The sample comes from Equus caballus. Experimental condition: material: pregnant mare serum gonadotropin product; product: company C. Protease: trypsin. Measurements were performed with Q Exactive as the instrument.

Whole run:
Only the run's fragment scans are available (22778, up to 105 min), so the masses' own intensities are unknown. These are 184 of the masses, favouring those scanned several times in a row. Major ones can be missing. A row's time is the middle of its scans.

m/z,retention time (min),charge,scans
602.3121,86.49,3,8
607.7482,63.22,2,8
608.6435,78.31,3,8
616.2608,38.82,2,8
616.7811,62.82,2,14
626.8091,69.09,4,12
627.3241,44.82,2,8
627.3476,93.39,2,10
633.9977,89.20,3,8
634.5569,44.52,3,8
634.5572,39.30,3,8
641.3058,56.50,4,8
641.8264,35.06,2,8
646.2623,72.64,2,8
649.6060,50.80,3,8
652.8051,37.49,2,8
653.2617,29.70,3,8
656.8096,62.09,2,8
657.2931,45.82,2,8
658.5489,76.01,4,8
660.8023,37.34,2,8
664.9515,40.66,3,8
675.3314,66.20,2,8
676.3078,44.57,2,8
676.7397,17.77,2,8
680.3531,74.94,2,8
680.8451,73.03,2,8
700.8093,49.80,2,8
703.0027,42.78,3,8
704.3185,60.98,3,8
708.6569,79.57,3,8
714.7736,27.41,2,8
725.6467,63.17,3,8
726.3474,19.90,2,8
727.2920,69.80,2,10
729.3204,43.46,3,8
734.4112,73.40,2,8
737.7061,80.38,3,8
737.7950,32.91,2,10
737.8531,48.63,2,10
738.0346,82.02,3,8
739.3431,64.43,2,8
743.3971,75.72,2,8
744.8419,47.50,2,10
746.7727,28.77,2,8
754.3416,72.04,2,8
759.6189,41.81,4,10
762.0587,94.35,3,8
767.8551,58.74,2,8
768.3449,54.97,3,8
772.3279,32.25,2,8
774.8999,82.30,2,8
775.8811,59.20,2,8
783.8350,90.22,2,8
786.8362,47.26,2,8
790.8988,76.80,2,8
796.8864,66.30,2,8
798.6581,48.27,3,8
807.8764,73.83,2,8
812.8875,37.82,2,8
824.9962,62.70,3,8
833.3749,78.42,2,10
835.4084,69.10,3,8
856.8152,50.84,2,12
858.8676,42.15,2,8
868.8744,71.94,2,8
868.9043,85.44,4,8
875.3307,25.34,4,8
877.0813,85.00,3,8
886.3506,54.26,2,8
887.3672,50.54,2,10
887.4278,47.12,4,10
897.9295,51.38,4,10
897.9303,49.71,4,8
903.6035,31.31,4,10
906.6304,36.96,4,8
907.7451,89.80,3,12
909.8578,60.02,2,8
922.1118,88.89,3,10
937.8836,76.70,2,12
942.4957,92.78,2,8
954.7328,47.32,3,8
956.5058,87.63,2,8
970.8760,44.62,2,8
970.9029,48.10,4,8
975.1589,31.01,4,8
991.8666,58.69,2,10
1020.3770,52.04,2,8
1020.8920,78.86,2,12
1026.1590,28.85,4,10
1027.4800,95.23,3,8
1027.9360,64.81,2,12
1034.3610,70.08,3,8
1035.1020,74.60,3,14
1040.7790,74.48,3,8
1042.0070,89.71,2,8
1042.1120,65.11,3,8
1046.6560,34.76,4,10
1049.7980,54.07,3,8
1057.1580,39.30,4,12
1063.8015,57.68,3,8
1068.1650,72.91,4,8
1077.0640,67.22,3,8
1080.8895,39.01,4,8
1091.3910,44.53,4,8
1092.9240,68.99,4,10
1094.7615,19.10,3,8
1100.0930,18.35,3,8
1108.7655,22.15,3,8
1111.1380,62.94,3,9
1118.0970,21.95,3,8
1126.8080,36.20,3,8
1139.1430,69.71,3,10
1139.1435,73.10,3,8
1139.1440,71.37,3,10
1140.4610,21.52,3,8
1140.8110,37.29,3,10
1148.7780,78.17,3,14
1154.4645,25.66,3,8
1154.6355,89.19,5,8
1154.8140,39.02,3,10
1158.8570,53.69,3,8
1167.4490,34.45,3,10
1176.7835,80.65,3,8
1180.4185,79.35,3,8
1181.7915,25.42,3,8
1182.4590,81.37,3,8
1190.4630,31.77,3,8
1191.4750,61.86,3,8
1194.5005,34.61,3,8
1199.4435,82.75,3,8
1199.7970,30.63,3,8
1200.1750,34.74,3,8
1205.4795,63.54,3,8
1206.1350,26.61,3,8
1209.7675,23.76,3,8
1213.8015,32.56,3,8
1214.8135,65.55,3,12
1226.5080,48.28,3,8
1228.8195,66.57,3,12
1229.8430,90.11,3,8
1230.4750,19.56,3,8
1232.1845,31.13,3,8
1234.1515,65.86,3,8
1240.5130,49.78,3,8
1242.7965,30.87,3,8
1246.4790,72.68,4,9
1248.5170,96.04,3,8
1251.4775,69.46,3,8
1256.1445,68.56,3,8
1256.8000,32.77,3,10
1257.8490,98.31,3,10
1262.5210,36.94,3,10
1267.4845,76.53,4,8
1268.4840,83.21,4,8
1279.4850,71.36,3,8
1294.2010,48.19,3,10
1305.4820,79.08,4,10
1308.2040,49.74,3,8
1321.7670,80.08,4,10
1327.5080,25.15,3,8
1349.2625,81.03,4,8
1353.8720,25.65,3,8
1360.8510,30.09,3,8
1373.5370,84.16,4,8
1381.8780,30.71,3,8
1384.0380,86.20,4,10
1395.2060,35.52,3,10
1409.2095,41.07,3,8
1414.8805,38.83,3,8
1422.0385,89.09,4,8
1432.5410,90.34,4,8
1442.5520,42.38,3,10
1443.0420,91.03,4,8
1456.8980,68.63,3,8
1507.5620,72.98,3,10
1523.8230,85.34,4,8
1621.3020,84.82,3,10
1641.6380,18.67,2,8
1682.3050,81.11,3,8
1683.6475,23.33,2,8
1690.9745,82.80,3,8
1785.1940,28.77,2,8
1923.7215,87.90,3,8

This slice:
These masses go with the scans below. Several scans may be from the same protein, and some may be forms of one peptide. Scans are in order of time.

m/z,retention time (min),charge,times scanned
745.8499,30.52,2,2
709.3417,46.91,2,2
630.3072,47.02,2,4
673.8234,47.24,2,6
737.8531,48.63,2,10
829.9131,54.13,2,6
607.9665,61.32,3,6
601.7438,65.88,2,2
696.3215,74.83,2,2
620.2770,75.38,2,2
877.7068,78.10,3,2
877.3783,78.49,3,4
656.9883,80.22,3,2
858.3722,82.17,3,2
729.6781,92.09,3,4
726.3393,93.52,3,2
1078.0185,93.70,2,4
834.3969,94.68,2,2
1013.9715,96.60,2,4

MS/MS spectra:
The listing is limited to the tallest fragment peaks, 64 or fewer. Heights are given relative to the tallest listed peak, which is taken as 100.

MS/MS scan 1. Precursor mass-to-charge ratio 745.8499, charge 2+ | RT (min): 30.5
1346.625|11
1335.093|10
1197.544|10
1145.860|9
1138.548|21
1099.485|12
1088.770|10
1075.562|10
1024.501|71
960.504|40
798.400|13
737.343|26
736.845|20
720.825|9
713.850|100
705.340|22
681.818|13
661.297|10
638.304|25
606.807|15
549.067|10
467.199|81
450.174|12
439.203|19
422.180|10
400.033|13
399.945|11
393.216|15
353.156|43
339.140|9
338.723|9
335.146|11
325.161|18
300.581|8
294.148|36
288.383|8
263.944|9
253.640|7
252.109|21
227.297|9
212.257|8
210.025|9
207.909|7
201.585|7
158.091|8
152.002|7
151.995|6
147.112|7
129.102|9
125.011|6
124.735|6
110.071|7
Candidate: GASHNPEYLEVM(ox)K, firm, 99%
Marked peaks: 110.07 immonium H, 129.10 y1-H2O+, 147.11 y1+, 252.11 internal HN, 294.15 y2+, 325.16 a4+, 335.15 b4-H2O+, 339.14 internal SHN, 353.16 b4+, 393.22 y3+, 439.20 a5+, 450.17 b5-NH3+, 467.20 b5+, 638.30 y10++, 681.82 y11++, 713.85 parent-CH4SO++, 736.85 parent-H2O++, 737.34 parent-NH3++, 798.40 y6+, 960.50 y8-CH4SO+, 1024.50 y8+, 1138.55 y9+, 1197.54 b11+

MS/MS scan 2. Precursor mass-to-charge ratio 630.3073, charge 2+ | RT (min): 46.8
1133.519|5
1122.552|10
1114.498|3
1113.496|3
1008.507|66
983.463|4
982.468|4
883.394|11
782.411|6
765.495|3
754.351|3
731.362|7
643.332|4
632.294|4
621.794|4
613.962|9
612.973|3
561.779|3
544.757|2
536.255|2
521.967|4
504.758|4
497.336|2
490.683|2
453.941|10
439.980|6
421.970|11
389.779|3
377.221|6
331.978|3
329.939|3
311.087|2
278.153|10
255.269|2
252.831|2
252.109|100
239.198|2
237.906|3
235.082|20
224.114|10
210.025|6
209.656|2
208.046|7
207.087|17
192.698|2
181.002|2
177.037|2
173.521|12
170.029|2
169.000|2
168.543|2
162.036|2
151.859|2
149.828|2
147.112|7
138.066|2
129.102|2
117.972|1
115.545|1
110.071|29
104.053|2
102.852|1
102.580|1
Candidate: HNPEYLEVMK, firm, 99%
Marked peaks: 104.05 immonium M, 110.07 immonium H, 129.10 y1-H2O+, 147.11 y1+, 224.11 a2+, 235.08 b2-NH3+, 252.11 b2+, 278.15 y2+, 377.22 y3+, 504.76 y8++, 561.78 y9++, 621.79 parent-NH3++, 632.29 internal PEYLE, 731.36 internal PEYLEV, 754.35 b6+, 782.41 y6+, 883.39 b7+, 982.47 b8+, 983.46 b8+ 13C, 1008.51 y8+, 1113.50 b9+, 1114.50 b9+ 13C, 1122.55 y9+

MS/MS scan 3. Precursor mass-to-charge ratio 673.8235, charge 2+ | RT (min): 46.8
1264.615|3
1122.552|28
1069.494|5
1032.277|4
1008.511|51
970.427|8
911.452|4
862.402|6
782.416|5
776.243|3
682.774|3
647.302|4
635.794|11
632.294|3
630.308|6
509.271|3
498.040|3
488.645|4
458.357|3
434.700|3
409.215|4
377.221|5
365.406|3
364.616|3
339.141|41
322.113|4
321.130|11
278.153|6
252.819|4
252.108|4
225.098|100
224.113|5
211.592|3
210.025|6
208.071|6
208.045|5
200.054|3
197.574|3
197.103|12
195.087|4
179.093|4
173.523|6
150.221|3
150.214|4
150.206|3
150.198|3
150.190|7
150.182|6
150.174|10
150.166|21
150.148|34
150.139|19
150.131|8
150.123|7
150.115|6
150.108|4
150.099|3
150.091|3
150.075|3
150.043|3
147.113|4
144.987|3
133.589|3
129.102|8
Compared with scan 2, this peptide measures about 87.03 Da heavier. Shared peaks include scan 2's y1+, y2+, y3+, y6+, y8+ and y9+. Moved by the same mass: that scan's b2+ to 339.14 (b3+ here), b7+ to 970.43 (b8+ here), b8+ to 1069.49 (b9+ here).
Candidate: SHNPEYLEVMK, firm, 99%
Marked peaks: 129.10 y1-H2O+, 147.11 y1+, 197.10 a2+, 224.11 internal HN-CO, 225.10 b2+, 252.11 internal HN, 278.15 y2+, 321.13 b3-H2O+, 322.11 b3-NH3+, 339.14 b3+, 377.22 y3+, 630.31 y10++, 632.29 internal PEYLE, 782.42 y6+, 911.45 y7+, 970.43 b8+, 1008.51 y8+, 1069.49 b9+, 1122.55 y9+

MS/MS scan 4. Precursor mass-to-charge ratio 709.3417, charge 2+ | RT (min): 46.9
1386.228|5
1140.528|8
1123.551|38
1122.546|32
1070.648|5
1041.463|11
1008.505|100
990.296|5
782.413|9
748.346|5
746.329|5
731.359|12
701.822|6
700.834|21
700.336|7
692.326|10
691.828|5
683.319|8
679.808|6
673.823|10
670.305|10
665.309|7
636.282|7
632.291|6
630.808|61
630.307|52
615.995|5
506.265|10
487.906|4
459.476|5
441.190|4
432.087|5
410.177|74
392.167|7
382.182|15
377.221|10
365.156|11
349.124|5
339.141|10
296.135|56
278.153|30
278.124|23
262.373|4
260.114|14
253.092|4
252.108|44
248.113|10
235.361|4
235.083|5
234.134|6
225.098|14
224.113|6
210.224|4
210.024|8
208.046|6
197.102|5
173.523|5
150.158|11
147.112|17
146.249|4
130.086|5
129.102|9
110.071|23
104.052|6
Against scan 3, the neutral mass is about 71.04 Da heavier. Shared peaks include that scan's y1+, y2+, y3+, y6+, y8+, y9+ and y10++. Shifted by that mass: scan 3's b2+ to 296.14 (b3+ here), b3+ to 410.18 (b4+ here), b8+ to 1041.46 (b9+ here), b9+ to 1140.53 (b10+ here).
Candidate: ASHNPEYLEVMK, firm, 99%
Marked peaks: 104.05 immonium M, 110.07 immonium H, 129.10 y1-H2O+, 130.09 y1-NH3+, 147.11 y1+, 197.10 internal SH-CO, 224.11 internal HN-CO, 225.10 internal SH, 252.11 internal HN, 278.12 b3-H2O+, 278.15 y2+, 296.14 b3+, 339.14 internal SHN, 377.22 y3+, 382.18 a4+, 392.17 b4-H2O+, 410.18 b4+, 506.27 y4+, 630.31 y10++, 630.81 y10++ 13C, 632.29 internal PEYLE, 665.31 y11-NH3++, 673.82 y11++, 700.34 parent-H2O++, 700.83 parent-NH3++, 731.36 internal PEYLEV, 782.41 y6+, 1008.51 y8+, 1041.46 b9+, 1122.55 y9+, 1123.55 y9+ 13C, 1140.53 b10+

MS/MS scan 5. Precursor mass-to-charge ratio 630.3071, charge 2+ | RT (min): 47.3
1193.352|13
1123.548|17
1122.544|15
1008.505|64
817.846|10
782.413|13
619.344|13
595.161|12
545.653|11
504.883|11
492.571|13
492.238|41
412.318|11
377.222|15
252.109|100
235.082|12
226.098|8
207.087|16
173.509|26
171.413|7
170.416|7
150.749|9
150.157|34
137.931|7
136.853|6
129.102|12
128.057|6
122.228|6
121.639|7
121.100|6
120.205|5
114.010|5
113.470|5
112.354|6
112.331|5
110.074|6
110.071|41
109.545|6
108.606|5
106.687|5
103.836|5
The same precursor as scan 2. Shared peaks include scan 2's b2+, y3+, y6+, y8+ and y9+.
Candidate: HNPEYLEVMK, firm, 99%
Marked peaks: 110.07 immonium H, 129.10 y1-H2O+, 235.08 b2-NH3+, 252.11 b2+, 377.22 y3+, 619.34 y5+, 782.41 y6+, 1008.51 y8+, 1122.54 y9+, 1123.55 y9+ 13C

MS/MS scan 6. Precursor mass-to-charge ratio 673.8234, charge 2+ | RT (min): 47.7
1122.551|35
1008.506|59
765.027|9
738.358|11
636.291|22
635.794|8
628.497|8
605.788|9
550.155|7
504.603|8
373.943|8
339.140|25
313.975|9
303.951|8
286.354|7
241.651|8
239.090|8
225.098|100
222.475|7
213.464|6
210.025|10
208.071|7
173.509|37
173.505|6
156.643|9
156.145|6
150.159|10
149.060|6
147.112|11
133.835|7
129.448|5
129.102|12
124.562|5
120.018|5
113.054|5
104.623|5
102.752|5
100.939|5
Same precursor as scan 3. The peaks in common include scan 3's b2+, b3+, y1+, y8+ and y9+.
Candidate: SHNPEYLEVMK, fair, 65%
Marked peaks: 129.10 y1-H2O+, 147.11 y1+, 225.10 b2+, 339.14 b3+, 1008.51 y8+, 1122.55 y9+

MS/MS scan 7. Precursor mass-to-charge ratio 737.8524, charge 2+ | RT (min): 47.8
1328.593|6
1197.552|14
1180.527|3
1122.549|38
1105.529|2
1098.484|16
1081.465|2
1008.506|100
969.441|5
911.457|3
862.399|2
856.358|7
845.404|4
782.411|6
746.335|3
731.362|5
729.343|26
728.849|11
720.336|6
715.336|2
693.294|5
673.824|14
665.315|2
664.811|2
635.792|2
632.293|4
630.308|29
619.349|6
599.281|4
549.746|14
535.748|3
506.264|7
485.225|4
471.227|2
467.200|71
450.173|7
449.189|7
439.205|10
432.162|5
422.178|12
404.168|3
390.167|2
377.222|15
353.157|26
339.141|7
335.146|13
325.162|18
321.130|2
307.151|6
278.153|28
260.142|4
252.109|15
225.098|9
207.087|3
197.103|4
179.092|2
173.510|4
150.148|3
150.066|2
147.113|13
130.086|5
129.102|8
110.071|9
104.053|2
Compared with scan 1, this peptide measures about 16.00 Da lighter. Recurring here: scan 1's b4+, b5+, b11+ and y1+. Shifted by that mass: scan 1's y2+ to 278.15, y3+ to 377.22, y6+ to 782.41, y8+ to 1008.51, y9+ to 1122.55.
Candidate: GASHNPEYLEVMK, firm, 99%
Marked peaks: 104.05 immonium M, 110.07 immonium H, 129.10 y1-H2O+, 130.09 y1-NH3+, 147.11 y1+, 197.10 internal SH-CO, 207.09 internal SH-H2O, 225.10 internal SH, 252.11 internal HN, 260.14 y2-H2O+, 278.15 y2+, 321.13 internal SHN-H2O, 325.16 a4+, 335.15 b4-H2O+, 339.14 internal SHN, 353.16 b4+, 377.22 y3+, 390.17 internal PEY, 439.21 a5+, 449.19 b5-H2O+, 450.17 b5-NH3+, 467.20 b5+, 485.23 b9++, 506.26 y4+, 549.75 b10++, 599.28 b11++, 619.35 y5+, 630.31 y10++, 632.29 internal PEYLE, 665.32 y11-NH3++, 673.82 y11++, 693.29 b7+, 728.85 parent-H2O++, 729.34 parent-NH3++, 731.36 internal PEYLEV, 782.41 y6+, 856.36 b8+, 911.46 y7+, 969.44 b9+, 1008.51 y8+, 1081.47 b10-NH3+, 1098.48 b10+, 1105.53 y9-NH3+, 1122.55 y9+, 1180.53 b11-NH3+, 1197.55 b11+, 1328.59 b12+

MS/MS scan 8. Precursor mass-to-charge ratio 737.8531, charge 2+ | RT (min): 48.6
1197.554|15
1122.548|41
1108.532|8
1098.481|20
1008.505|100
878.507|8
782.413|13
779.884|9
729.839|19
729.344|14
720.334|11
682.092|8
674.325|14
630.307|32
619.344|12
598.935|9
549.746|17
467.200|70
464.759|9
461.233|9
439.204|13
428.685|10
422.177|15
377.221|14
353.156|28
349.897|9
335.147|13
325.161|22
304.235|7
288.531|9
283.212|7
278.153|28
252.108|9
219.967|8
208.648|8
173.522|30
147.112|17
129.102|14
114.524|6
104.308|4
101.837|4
Same precursor as scan 7. The peaks in common include that scan's y1+, y2+, y3+, y5+, y6+, y8+, y9+ and y10++.
Candidate: GASHNPEYLEVMK, firm, 99%
Marked peaks: 129.10 y1-H2O+, 147.11 y1+, 252.11 internal HN, 278.15 y2+, 325.16 a4+, 335.15 b4-H2O+, 353.16 b4+, 377.22 y3+, 428.69 b8++, 439.20 a5+, 467.20 b5+, 549.75 b10++, 619.34 y5+, 630.31 y10++, 729.34 parent-NH3++, 729.84 parent-NH3++ 13C, 782.41 y6+, 1008.51 y8+, 1098.48 b10+, 1122.55 y9+, 1197.55 b11+

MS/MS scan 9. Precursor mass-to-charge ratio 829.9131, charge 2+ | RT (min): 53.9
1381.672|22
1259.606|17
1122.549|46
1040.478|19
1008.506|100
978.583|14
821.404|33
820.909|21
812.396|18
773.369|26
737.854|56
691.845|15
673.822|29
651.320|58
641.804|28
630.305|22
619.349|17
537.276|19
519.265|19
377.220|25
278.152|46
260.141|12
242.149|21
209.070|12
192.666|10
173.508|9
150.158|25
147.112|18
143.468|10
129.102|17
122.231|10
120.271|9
Compared with scan 8, the neutral mass is about 184.12 Da heavier. The peaks in common include scan 8's y1+, y2+, y3+, y5+, y8+, y9+ and y10++. Shifted by that mass, divided by the ion's charge: that scan's b4+ to 537.28 (b6+ here), b5+ to 651.32 (b7+ here), b10++ to 641.80 (b12++ here), b11+ to 1381.67 (b13+ here).
Candidate: IAGASHNPEYLEVMK, firm, 99%
Marked peaks: 129.10 y1-H2O+, 147.11 y1+, 242.15 b3+, 260.14 y2-H2O+, 278.15 y2+, 377.22 y3+, 519.27 b6-H2O+, 537.28 b6+, 619.35 y5+, 630.31 y10++, 641.80 b12++, 651.32 b7+, 673.82 y11++, 737.85 y13++, 773.37 y14++, 820.91 parent-H2O++, 821.40 parent-NH3++, 1008.51 y8+, 1040.48 b10+, 1122.55 y9+, 1259.61 y10+, 1381.67 b13+

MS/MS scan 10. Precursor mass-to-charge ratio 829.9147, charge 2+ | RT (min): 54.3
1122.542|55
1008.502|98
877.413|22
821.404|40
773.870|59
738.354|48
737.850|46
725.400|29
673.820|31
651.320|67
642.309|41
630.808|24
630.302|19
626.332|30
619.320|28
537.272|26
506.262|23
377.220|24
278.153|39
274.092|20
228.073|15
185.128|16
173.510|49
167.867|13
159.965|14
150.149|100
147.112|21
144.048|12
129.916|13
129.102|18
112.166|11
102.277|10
The same precursor as scan 9 and at about the same time. The peaks in common include that scan's y1+, y2+, y3+, y8+, y9+, y10++, y11++ and y13++.
Candidate: IAGASHNPEYLEVMK, firm, 99%
Marked peaks: 129.10 y1-H2O+, 147.11 y1+, 185.13 b2+, 278.15 y2+, 377.22 y3+, 506.26 y4+, 537.27 b6+, 630.30 y10++, 630.81 y10++ 13C, 651.32 b7+, 673.82 y11++, 737.85 y13++, 738.35 y13++ 13C, 821.40 parent-NH3++, 877.41 b9+, 1008.50 y8+, 1122.54 y9+

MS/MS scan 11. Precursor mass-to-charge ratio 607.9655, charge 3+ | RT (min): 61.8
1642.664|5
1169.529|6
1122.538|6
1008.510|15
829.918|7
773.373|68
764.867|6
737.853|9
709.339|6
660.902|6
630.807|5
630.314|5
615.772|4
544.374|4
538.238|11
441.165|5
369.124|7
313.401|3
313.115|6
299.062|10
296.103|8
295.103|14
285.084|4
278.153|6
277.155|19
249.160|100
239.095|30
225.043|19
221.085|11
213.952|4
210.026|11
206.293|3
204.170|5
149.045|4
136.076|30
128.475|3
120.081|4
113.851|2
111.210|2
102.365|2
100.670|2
Compared with scan 10, this peptide measures about 163.06 Da heavier. Shared peaks include that scan's y2+, y8+, y9+, y10++ and y13++.
Candidate: YIAGASHNPEYLEVMK, firm, 99%
Marked peaks: 136.08 immonium Y, 249.16 a2+, 277.16 b2+, 278.15 y2+, 630.31 y10++, 709.34 y12++, 737.85 y13++, 764.87 y14-NH3++, 773.37 y14++, 829.92 y15++, 1008.51 y8+, 1122.54 y9+

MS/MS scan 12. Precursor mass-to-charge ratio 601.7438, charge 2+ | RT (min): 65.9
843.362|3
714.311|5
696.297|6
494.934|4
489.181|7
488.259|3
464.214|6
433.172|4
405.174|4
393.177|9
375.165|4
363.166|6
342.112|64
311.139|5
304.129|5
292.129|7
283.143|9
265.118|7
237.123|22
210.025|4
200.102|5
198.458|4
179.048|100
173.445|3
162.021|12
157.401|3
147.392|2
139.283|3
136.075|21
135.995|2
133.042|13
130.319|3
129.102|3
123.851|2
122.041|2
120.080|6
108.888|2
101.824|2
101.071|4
Candidate: TYQASYFYC(cam), firm, 99%
Marked peaks: 101.07 immonium Q, 120.08 immonium F, 133.04 immonium C(cam), 136.08 immonium Y, 179.05 y1+, 200.10 internal QA, 237.12 a2+, 265.12 b2+, 283.14 internal YF-CO, 292.13 internal YQ, 311.14 internal YF, 342.11 y2+, 363.17 internal YQA, 375.17 b3-H2O+, 393.18 b3+, 464.21 b4+, 489.18 y3+, 696.30 b6-H2O+, 714.31 b6+, 843.36 b7-H2O+

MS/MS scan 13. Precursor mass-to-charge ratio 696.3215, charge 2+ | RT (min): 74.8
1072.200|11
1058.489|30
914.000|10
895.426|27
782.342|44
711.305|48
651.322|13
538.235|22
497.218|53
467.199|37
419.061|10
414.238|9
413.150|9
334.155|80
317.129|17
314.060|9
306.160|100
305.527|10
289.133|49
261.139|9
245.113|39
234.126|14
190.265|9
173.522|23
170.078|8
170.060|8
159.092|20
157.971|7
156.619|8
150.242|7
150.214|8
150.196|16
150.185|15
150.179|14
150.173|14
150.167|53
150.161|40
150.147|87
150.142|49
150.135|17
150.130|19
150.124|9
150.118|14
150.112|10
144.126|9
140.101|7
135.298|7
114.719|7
Candidate: WFYIAGASHNPE, good, 90%
Marked peaks: 159.09 immonium W, 245.11 y2+, 306.16 a2+, 334.16 b2+, 497.22 b3+, 711.31 y7+, 782.34 y8+, 895.43 y9+, 1058.49 y10+

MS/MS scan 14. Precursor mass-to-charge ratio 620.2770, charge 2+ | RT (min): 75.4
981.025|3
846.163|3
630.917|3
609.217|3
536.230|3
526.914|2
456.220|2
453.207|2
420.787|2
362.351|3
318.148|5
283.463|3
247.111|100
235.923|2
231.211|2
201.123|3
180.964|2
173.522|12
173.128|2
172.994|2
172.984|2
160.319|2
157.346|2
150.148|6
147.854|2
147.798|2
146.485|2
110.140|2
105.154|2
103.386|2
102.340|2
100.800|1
Candidate: SLGC(cam)ANFTAAPM, tentative, 40%
Marked peaks: 173.13 a2+, 201.12 b2+, 247.11 y2+, 318.15 y3+

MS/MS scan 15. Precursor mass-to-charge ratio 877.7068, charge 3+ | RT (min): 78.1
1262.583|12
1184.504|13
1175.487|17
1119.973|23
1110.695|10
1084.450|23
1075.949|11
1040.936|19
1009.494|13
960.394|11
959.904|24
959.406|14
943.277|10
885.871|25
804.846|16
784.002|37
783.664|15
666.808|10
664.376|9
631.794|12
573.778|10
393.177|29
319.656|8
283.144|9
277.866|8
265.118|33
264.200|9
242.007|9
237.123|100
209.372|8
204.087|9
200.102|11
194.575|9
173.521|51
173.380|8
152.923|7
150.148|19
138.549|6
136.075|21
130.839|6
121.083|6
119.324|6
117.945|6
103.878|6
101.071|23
Candidate: TYQASYFYC(cam)DAN(deam)HTEDTIQFR, good, 95%
Marked peaks: 101.07 immonium Q, 136.08 immonium Y, 200.10 internal QA, 237.12 a2+, 265.12 b2+, 393.18 b3+, 573.78 y9++, 664.38 y5+, 666.81 y11++, 885.87 y14++, 959.41 y15++, 959.90 y15++ 13C, 1009.49 y8+, 1040.94 y16++, 1075.95 y17-NH3++, 1084.45 y17++, 1119.97 y18++, 1175.49 y19-NH3++

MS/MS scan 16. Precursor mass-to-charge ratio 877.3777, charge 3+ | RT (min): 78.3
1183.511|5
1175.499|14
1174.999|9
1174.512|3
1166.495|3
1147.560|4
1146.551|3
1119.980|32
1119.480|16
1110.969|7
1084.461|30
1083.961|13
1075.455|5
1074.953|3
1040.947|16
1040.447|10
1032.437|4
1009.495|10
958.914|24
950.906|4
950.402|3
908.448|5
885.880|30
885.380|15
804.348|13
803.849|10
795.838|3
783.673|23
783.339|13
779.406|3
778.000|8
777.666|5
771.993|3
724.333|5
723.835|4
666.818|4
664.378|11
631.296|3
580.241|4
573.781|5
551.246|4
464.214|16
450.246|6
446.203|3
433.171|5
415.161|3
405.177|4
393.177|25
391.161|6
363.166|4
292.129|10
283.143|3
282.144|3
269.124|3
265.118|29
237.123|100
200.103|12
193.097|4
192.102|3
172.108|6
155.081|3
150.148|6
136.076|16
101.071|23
Relative to scan 15, the neutral mass is about 0.99 Da lighter. Shared peaks include that scan's b2+, b3+, y5+, y8+ and y9++. Moved by the same mass, divided by the ion's charge: scan 15's y14++ to 885.38, y15++ to 958.91, y16++ to 1040.45, y17++ to 1083.96, y18++ to 1119.48.
Candidate: TYQASYFYC(cam)DANHTEDTIQFR, firm, 99%
Marked peaks: 101.07 immonium Q, 136.08 immonium Y, 172.11 internal QA-CO, 200.10 internal QA, 237.12 a2+, 265.12 b2+, 292.13 internal YQ, 363.17 internal YQA, 393.18 b3+, 446.20 b4-H2O+, 450.25 y3+, 464.21 b4+, 551.25 b5+, 573.78 y9++, 664.38 y5+, 723.84 y12++, 724.33 y12++ 13C, 779.41 y6+, 803.85 y13++, 804.35 y13++ 13C, 885.38 y14++, 885.88 y14++ 13C, 908.45 y7+, 950.40 y15-NH3++, 950.91 y15-NH3++ 13C, 958.91 y15++, 1009.50 y8+, 1040.45 y16++, 1040.95 y16++ 13C, 1074.95 y17-H2O++, 1075.46 y17-NH3++, 1083.96 y17++, 1084.46 y17++ 13C, 1110.97 y18-NH3++, 1119.48 y18++, 1119.98 y18++ 13C, 1146.55 y9+, 1147.56 y9+ 13C, 1174.51 y19-H2O++, 1175.00 y19-NH3++, 1175.50 y19-NH3++ 13C, 1183.51 y19++

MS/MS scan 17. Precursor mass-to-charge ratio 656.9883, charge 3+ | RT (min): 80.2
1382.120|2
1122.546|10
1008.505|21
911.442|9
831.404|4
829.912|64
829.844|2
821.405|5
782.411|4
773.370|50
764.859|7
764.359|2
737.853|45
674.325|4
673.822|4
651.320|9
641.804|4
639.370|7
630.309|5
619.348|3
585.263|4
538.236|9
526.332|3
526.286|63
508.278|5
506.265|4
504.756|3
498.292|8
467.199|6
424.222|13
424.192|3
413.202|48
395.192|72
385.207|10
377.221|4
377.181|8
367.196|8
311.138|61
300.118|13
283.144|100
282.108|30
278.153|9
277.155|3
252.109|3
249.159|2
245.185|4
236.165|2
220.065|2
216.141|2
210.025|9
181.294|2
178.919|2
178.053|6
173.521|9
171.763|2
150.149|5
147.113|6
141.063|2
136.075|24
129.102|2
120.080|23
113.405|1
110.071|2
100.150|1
Against scan 11, the neutral mass is about 147.07 Da heavier. Shared peaks include that scan's y2+, y8+, y9+, y10++, y13++, y14++ and y15++. Moved by the same mass: scan 11's b2+ to 424.22 (b3+ here).
Candidate: FYIAGASHNPEYLEVMK, firm, 99%
Marked peaks: 110.07 immonium H, 120.08 immonium F, 129.10 y1-H2O+, 136.08 immonium Y, 147.11 y1+, 249.16 internal YI-CO, 252.11 internal HN, 277.16 internal YI, 278.15 y2+, 283.14 a2+, 311.14 b2+, 377.22 y3+, 424.22 b3+, 504.76 y8++, 506.27 y4+, 619.35 y5+, 630.31 y10++, 673.82 y11++, 674.33 y11++ 13C, 737.85 y13++, 764.36 y14-H2O++, 764.86 y14-NH3++, 773.37 y14++, 782.41 y6+, 821.41 y15-NH3++, 829.91 y15++, 1008.51 y8+, 1122.55 y9+

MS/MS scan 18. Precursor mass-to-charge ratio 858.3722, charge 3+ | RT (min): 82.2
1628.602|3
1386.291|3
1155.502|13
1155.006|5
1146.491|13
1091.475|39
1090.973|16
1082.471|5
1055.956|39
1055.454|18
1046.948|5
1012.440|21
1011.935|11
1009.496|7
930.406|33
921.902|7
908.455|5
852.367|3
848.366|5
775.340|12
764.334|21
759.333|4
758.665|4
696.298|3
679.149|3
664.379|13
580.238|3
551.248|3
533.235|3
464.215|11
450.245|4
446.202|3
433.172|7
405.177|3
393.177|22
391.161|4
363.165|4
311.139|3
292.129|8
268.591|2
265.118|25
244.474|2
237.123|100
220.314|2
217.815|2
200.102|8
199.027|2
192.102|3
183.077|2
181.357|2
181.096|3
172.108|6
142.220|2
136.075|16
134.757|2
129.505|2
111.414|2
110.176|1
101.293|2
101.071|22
Against scan 16, this peptide measures about 57.02 Da lighter. Recurring here: scan 16's b2+, b3+, b4+, b5+, y3+, y5+, y7+ and y8+. Shifted by that mass, divided by the ion's charge: that scan's y13++ to 775.34, y15++ to 930.41, y16++ to 1011.94, y17++ to 1055.45, y18++ to 1090.97.
Candidate: TYQASYFYCDANHTEDTIQFR, firm, 99%
Marked peaks: 101.07 immonium Q, 136.08 immonium Y, 172.11 internal QA-CO, 200.10 internal QA, 237.12 a2+, 265.12 b2+, 292.13 internal YQ, 311.14 internal YF, 363.17 internal YQA, 393.18 b3+, 446.20 b4-H2O+, 450.25 y3+, 464.22 b4+, 533.24 b5-H2O+, 551.25 b5+, 664.38 y5+, 696.30 b6-H2O+, 775.34 y13++, 848.37 y14-NH3++, 852.37 parent-H2O+++, 908.46 y7+, 930.41 y15++, 1009.50 y8+, 1011.94 y16++, 1012.44 y16++ 13C, 1046.95 y17-NH3++, 1055.45 y17++, 1055.96 y17++ 13C, 1090.97 y18++, 1091.48 y18++ 13C, 1146.49 y19-NH3++, 1155.01 y19++, 1155.50 y19++ 13C

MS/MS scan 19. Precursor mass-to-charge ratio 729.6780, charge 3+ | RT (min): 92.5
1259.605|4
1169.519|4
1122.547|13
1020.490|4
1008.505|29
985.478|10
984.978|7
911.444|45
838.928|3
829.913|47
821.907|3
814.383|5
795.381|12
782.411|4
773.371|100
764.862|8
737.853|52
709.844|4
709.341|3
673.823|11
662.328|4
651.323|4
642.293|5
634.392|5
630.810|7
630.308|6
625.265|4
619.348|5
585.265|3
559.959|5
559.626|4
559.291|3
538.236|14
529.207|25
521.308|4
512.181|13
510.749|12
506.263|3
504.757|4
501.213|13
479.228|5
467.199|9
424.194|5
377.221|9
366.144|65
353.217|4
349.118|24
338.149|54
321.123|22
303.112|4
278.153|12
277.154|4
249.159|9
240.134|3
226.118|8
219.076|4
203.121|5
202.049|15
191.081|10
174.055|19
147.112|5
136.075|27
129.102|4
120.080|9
Relative to scan 17, this peptide measures about 218.07 Da heavier. Recurring here: that scan's y8+, y8++, y9+, y10++, y11++, y13++, y14++ and y15++. Moved by the same mass: that scan's b2+ to 529.21 (b3+ here), b3+ to 642.29 (b4+ here).
Candidate: W(diox)FYIAGASHNPEYLEVMK, good, 90%
Marked peaks: 120.08 immonium F, 129.10 y1-H2O+, 136.08 immonium Y, 147.11 y1+, 191.08 a1+, 249.16 internal YI-CO, 277.15 internal YI, 278.15 y2+, 338.15 a2+, 366.14 b2+, 377.22 y3+, 501.21 a3+, 504.76 y8++, 506.26 y4+, 529.21 b3+, 619.35 y5+, 630.31 y10++, 630.81 y10++ 13C, 642.29 b4+, 673.82 y11++, 709.34 y12++, 709.84 y12++ 13C, 737.85 y13++, 764.86 y14-NH3++, 773.37 y14++, 782.41 y6+, 829.91 y15++, 984.98 y17++, 985.48 y17++ 13C, 1008.51 y8+, 1122.55 y9+, 1259.61 y10+

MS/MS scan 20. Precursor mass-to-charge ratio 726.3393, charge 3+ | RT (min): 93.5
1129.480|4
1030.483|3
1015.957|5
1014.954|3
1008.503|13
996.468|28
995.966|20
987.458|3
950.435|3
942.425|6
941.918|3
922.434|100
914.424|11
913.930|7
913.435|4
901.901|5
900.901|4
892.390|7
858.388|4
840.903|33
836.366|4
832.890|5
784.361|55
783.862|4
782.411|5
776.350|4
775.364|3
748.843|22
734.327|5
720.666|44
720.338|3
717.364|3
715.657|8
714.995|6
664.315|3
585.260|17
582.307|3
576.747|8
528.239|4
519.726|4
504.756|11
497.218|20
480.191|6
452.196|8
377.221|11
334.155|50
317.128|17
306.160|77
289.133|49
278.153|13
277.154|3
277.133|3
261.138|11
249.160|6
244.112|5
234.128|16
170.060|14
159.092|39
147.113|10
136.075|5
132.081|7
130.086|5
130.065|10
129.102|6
Candidate: no confident match

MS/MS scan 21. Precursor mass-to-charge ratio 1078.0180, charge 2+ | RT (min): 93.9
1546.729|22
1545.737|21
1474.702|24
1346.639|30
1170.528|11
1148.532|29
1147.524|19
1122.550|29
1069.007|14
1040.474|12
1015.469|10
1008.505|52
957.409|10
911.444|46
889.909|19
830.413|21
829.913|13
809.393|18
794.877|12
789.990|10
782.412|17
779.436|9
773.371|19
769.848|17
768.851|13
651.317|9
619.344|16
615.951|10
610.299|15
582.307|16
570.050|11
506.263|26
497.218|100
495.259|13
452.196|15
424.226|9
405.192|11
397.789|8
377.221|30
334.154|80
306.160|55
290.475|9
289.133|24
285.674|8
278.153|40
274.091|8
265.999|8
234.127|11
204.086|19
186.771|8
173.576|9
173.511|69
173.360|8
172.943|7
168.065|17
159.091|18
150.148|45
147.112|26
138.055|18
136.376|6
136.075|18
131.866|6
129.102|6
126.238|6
Against scan 19, this peptide measures about 31.99 Da lighter. Recurring here: that scan's y3+, y4+, y5+, y6+, y8+, y9+, y14++ and y15++. Moved by the same mass: scan 19's b2+ to 334.15, b3+ to 497.22, b4+ to 610.30.
Candidate: WFYIAGASHNPEYLEVMK, firm, 99%
Marked peaks: 129.10 y1-H2O+, 136.08 immonium Y, 147.11 y1+, 159.09 immonium W, 278.15 y2+, 306.16 a2+, 334.15 b2+, 377.22 y3+, 424.23 internal FYI, 495.26 internal FYIA, 497.22 b3+, 506.26 y4+, 582.31 a4+, 610.30 b4+, 619.34 y5+, 768.85 b13++, 773.37 y14++, 782.41 y6+, 809.39 b7+, 829.91 y15++, 830.41 y15++ 13C, 889.91 b15++, 911.44 y7+, 1008.51 y8+, 1015.47 b9-H2O+, 1069.01 parent-H2O++, 1122.55 y9+, 1147.52 b10+, 1346.64 y11+, 1474.70 y13+, 1545.74 y14+, 1546.73 y14+ 13C

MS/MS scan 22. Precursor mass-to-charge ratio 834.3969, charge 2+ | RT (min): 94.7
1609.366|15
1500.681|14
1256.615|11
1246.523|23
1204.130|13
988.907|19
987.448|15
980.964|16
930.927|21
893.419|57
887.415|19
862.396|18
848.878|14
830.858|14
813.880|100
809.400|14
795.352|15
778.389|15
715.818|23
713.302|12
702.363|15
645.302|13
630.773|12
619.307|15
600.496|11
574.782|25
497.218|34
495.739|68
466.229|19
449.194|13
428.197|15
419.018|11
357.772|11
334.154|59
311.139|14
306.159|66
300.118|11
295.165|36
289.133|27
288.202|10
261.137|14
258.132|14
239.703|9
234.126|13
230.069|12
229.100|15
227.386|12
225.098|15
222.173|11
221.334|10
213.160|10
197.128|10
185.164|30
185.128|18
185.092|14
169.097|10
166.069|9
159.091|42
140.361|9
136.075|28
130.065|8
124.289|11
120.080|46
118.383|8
Candidate: WFYIAGASHNPEYL, tentative, 40%
Marked peaks: 120.08 immonium F, 136.08 immonium Y, 159.09 immonium W, 295.17 y2+, 306.16 a2+, 334.15 b2+, 497.22 b3+, 809.40 b7+, 987.45 y9+

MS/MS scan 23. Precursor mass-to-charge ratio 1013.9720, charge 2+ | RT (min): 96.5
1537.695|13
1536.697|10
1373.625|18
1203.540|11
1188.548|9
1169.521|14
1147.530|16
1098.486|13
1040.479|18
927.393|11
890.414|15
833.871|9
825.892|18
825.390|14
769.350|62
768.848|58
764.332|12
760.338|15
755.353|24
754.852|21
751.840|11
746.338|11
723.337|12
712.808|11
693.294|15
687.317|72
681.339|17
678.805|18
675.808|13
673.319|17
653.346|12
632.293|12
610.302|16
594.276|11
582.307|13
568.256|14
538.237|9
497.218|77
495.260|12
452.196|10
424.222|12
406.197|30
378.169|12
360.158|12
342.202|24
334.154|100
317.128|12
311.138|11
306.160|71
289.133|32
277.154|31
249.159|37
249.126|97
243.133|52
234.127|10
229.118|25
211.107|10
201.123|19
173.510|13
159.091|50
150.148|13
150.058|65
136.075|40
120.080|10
Compared with scan 21, the neutral mass is about 128.09 Da lighter. The peaks in common include that scan's b2+, b3+, b4+, b10+ and b13++. Shifted by that mass: scan 21's y2+ to 150.06 (y1+ here), y3+ to 249.13 (y2+ here), y4+ to 378.17 (y3+ here).
Candidate: WFYIAGASHNPEYLEVM, firm, 99%
Marked peaks: 120.08 immonium F, 136.08 immonium Y, 150.06 y1+, 159.09 immonium W, 201.12 internal EV-CO, 211.11 internal EV-H2O, 229.12 internal EV, 243.13 internal LE, 249.13 y2+, 249.16 internal YI-CO, 277.15 internal YI, 306.16 a2+, 311.14 internal FY, 334.15 b2+, 342.20 internal LEV, 360.16 y3-H2O+, 378.17 y3+, 406.20 internal EYL, 424.22 internal FYI, 495.26 internal FYIA, 497.22 b3+, 582.31 a4+, 610.30 b4+, 632.29 internal PEYLE, 653.35 a5+, 678.81 b12-NH3++, 681.34 b5+, 687.32 b12++, 760.34 b13-NH3++, 768.85 b13++, 769.35 b13++ 13C, 825.39 b14++, 825.89 b14++ 13C, 1147.53 b10+, 1373.63 b12+, 1536.70 b13+, 1537.70 b13+ 13C

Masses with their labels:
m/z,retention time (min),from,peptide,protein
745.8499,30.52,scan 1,GASHNPEYLEVM(ox)K,Lipocalin/cytosolic fatty-acid binding domain-containing protein (A0A9L0RPN5)
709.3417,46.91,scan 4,ASHNPEYLEVMK,Lipocalin/cytosolic fatty-acid binding domain-containing protein (A0A9L0RPN5)
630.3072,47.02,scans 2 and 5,HNPEYLEVMK,Lipocalin/cytosolic fatty-acid binding domain-containing protein (A0A9L0RPN5)
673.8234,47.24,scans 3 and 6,SHNPEYLEVMK,Lipocalin/cytosolic fatty-acid binding domain-containing protein (A0A9L0RPN5)
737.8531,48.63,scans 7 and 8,GASHNPEYLEVMK,Lipocalin/cytosolic fatty-acid binding domain-containing protein (A0A9L0RPN5)
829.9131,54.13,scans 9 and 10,IAGASHNPEYLEVMK,Lipocalin/cytosolic fatty-acid binding domain-containing protein (A0A9L0RPN5)
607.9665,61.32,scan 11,YIAGASHNPEYLEVMK,Lipocalin/cytosolic fatty-acid binding domain-containing protein (A0A9L0RPN5)
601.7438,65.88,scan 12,TYQASYFYC(cam),Lipocalin/cytosolic fatty-acid binding domain-containing protein (A0A9L0RPN5)
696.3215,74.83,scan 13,WFYIAGASHNPE,Lipocalin/cytosolic fatty-acid binding domain-containing protein (A0A9L0RPN5)
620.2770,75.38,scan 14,SLGC(cam)ANFTAAPM (only a guess),"Lipocalin/cytosolic fatty-acid binding domain-containing protein (A0A9L0RPN5), if the peptide is right"
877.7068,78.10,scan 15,TYQASYFYC(cam)DAN(deam)HTEDTIQFR,Lipocalin/cytosolic fatty-acid binding domain-containing protein (A0A9L0RPN5)
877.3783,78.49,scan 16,TYQASYFYC(cam)DANHTEDTIQFR,Lipocalin/cytosolic fatty-acid binding domain-containing protein (A0A9L0RPN5)
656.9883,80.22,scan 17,FYIAGASHNPEYLEVMK,Lipocalin/cytosolic fatty-acid binding domain-containing protein (A0A9L0RPN5)
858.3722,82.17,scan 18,TYQASYFYCDANHTEDTIQFR,Lipocalin/cytosolic fatty-acid binding domain-containing protein (A0A9L0RPN5)
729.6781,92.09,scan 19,W(diox)FYIAGASHNPEYLEVMK,Lipocalin/cytosolic fatty-acid binding domain-containing protein (A0A9L0RPN5)
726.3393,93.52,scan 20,unlabelled,-
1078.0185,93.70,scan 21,WFYIAGASHNPEYLEVMK,Lipocalin/cytosolic fatty-acid binding domain-containing protein (A0A9L0RPN5)
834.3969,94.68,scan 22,WFYIAGASHNPEYL (only a guess),"Lipocalin/cytosolic fatty-acid binding domain-containing protein (A0A9L0RPN5), if the peptide is right"
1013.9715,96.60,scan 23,WFYIAGASHNPEYLEVM,Lipocalin/cytosolic fatty-acid binding domain-containing protein (A0A9L0RPN5)

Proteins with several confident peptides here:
- Scans 1, 2, 3, 4, 5, 7, 8, 9, 10, 11, 12, 13, 15, 16, 17, 18, 19, 21 and 23: 12 peptides of Lipocalin/cytosolic fatty-acid binding domain-containing protein (LOC100050100, A0A9L0RPN5). These scans cover residues 43-81 of its 201 residues. Scans 6, 14 and 22 may belong here too.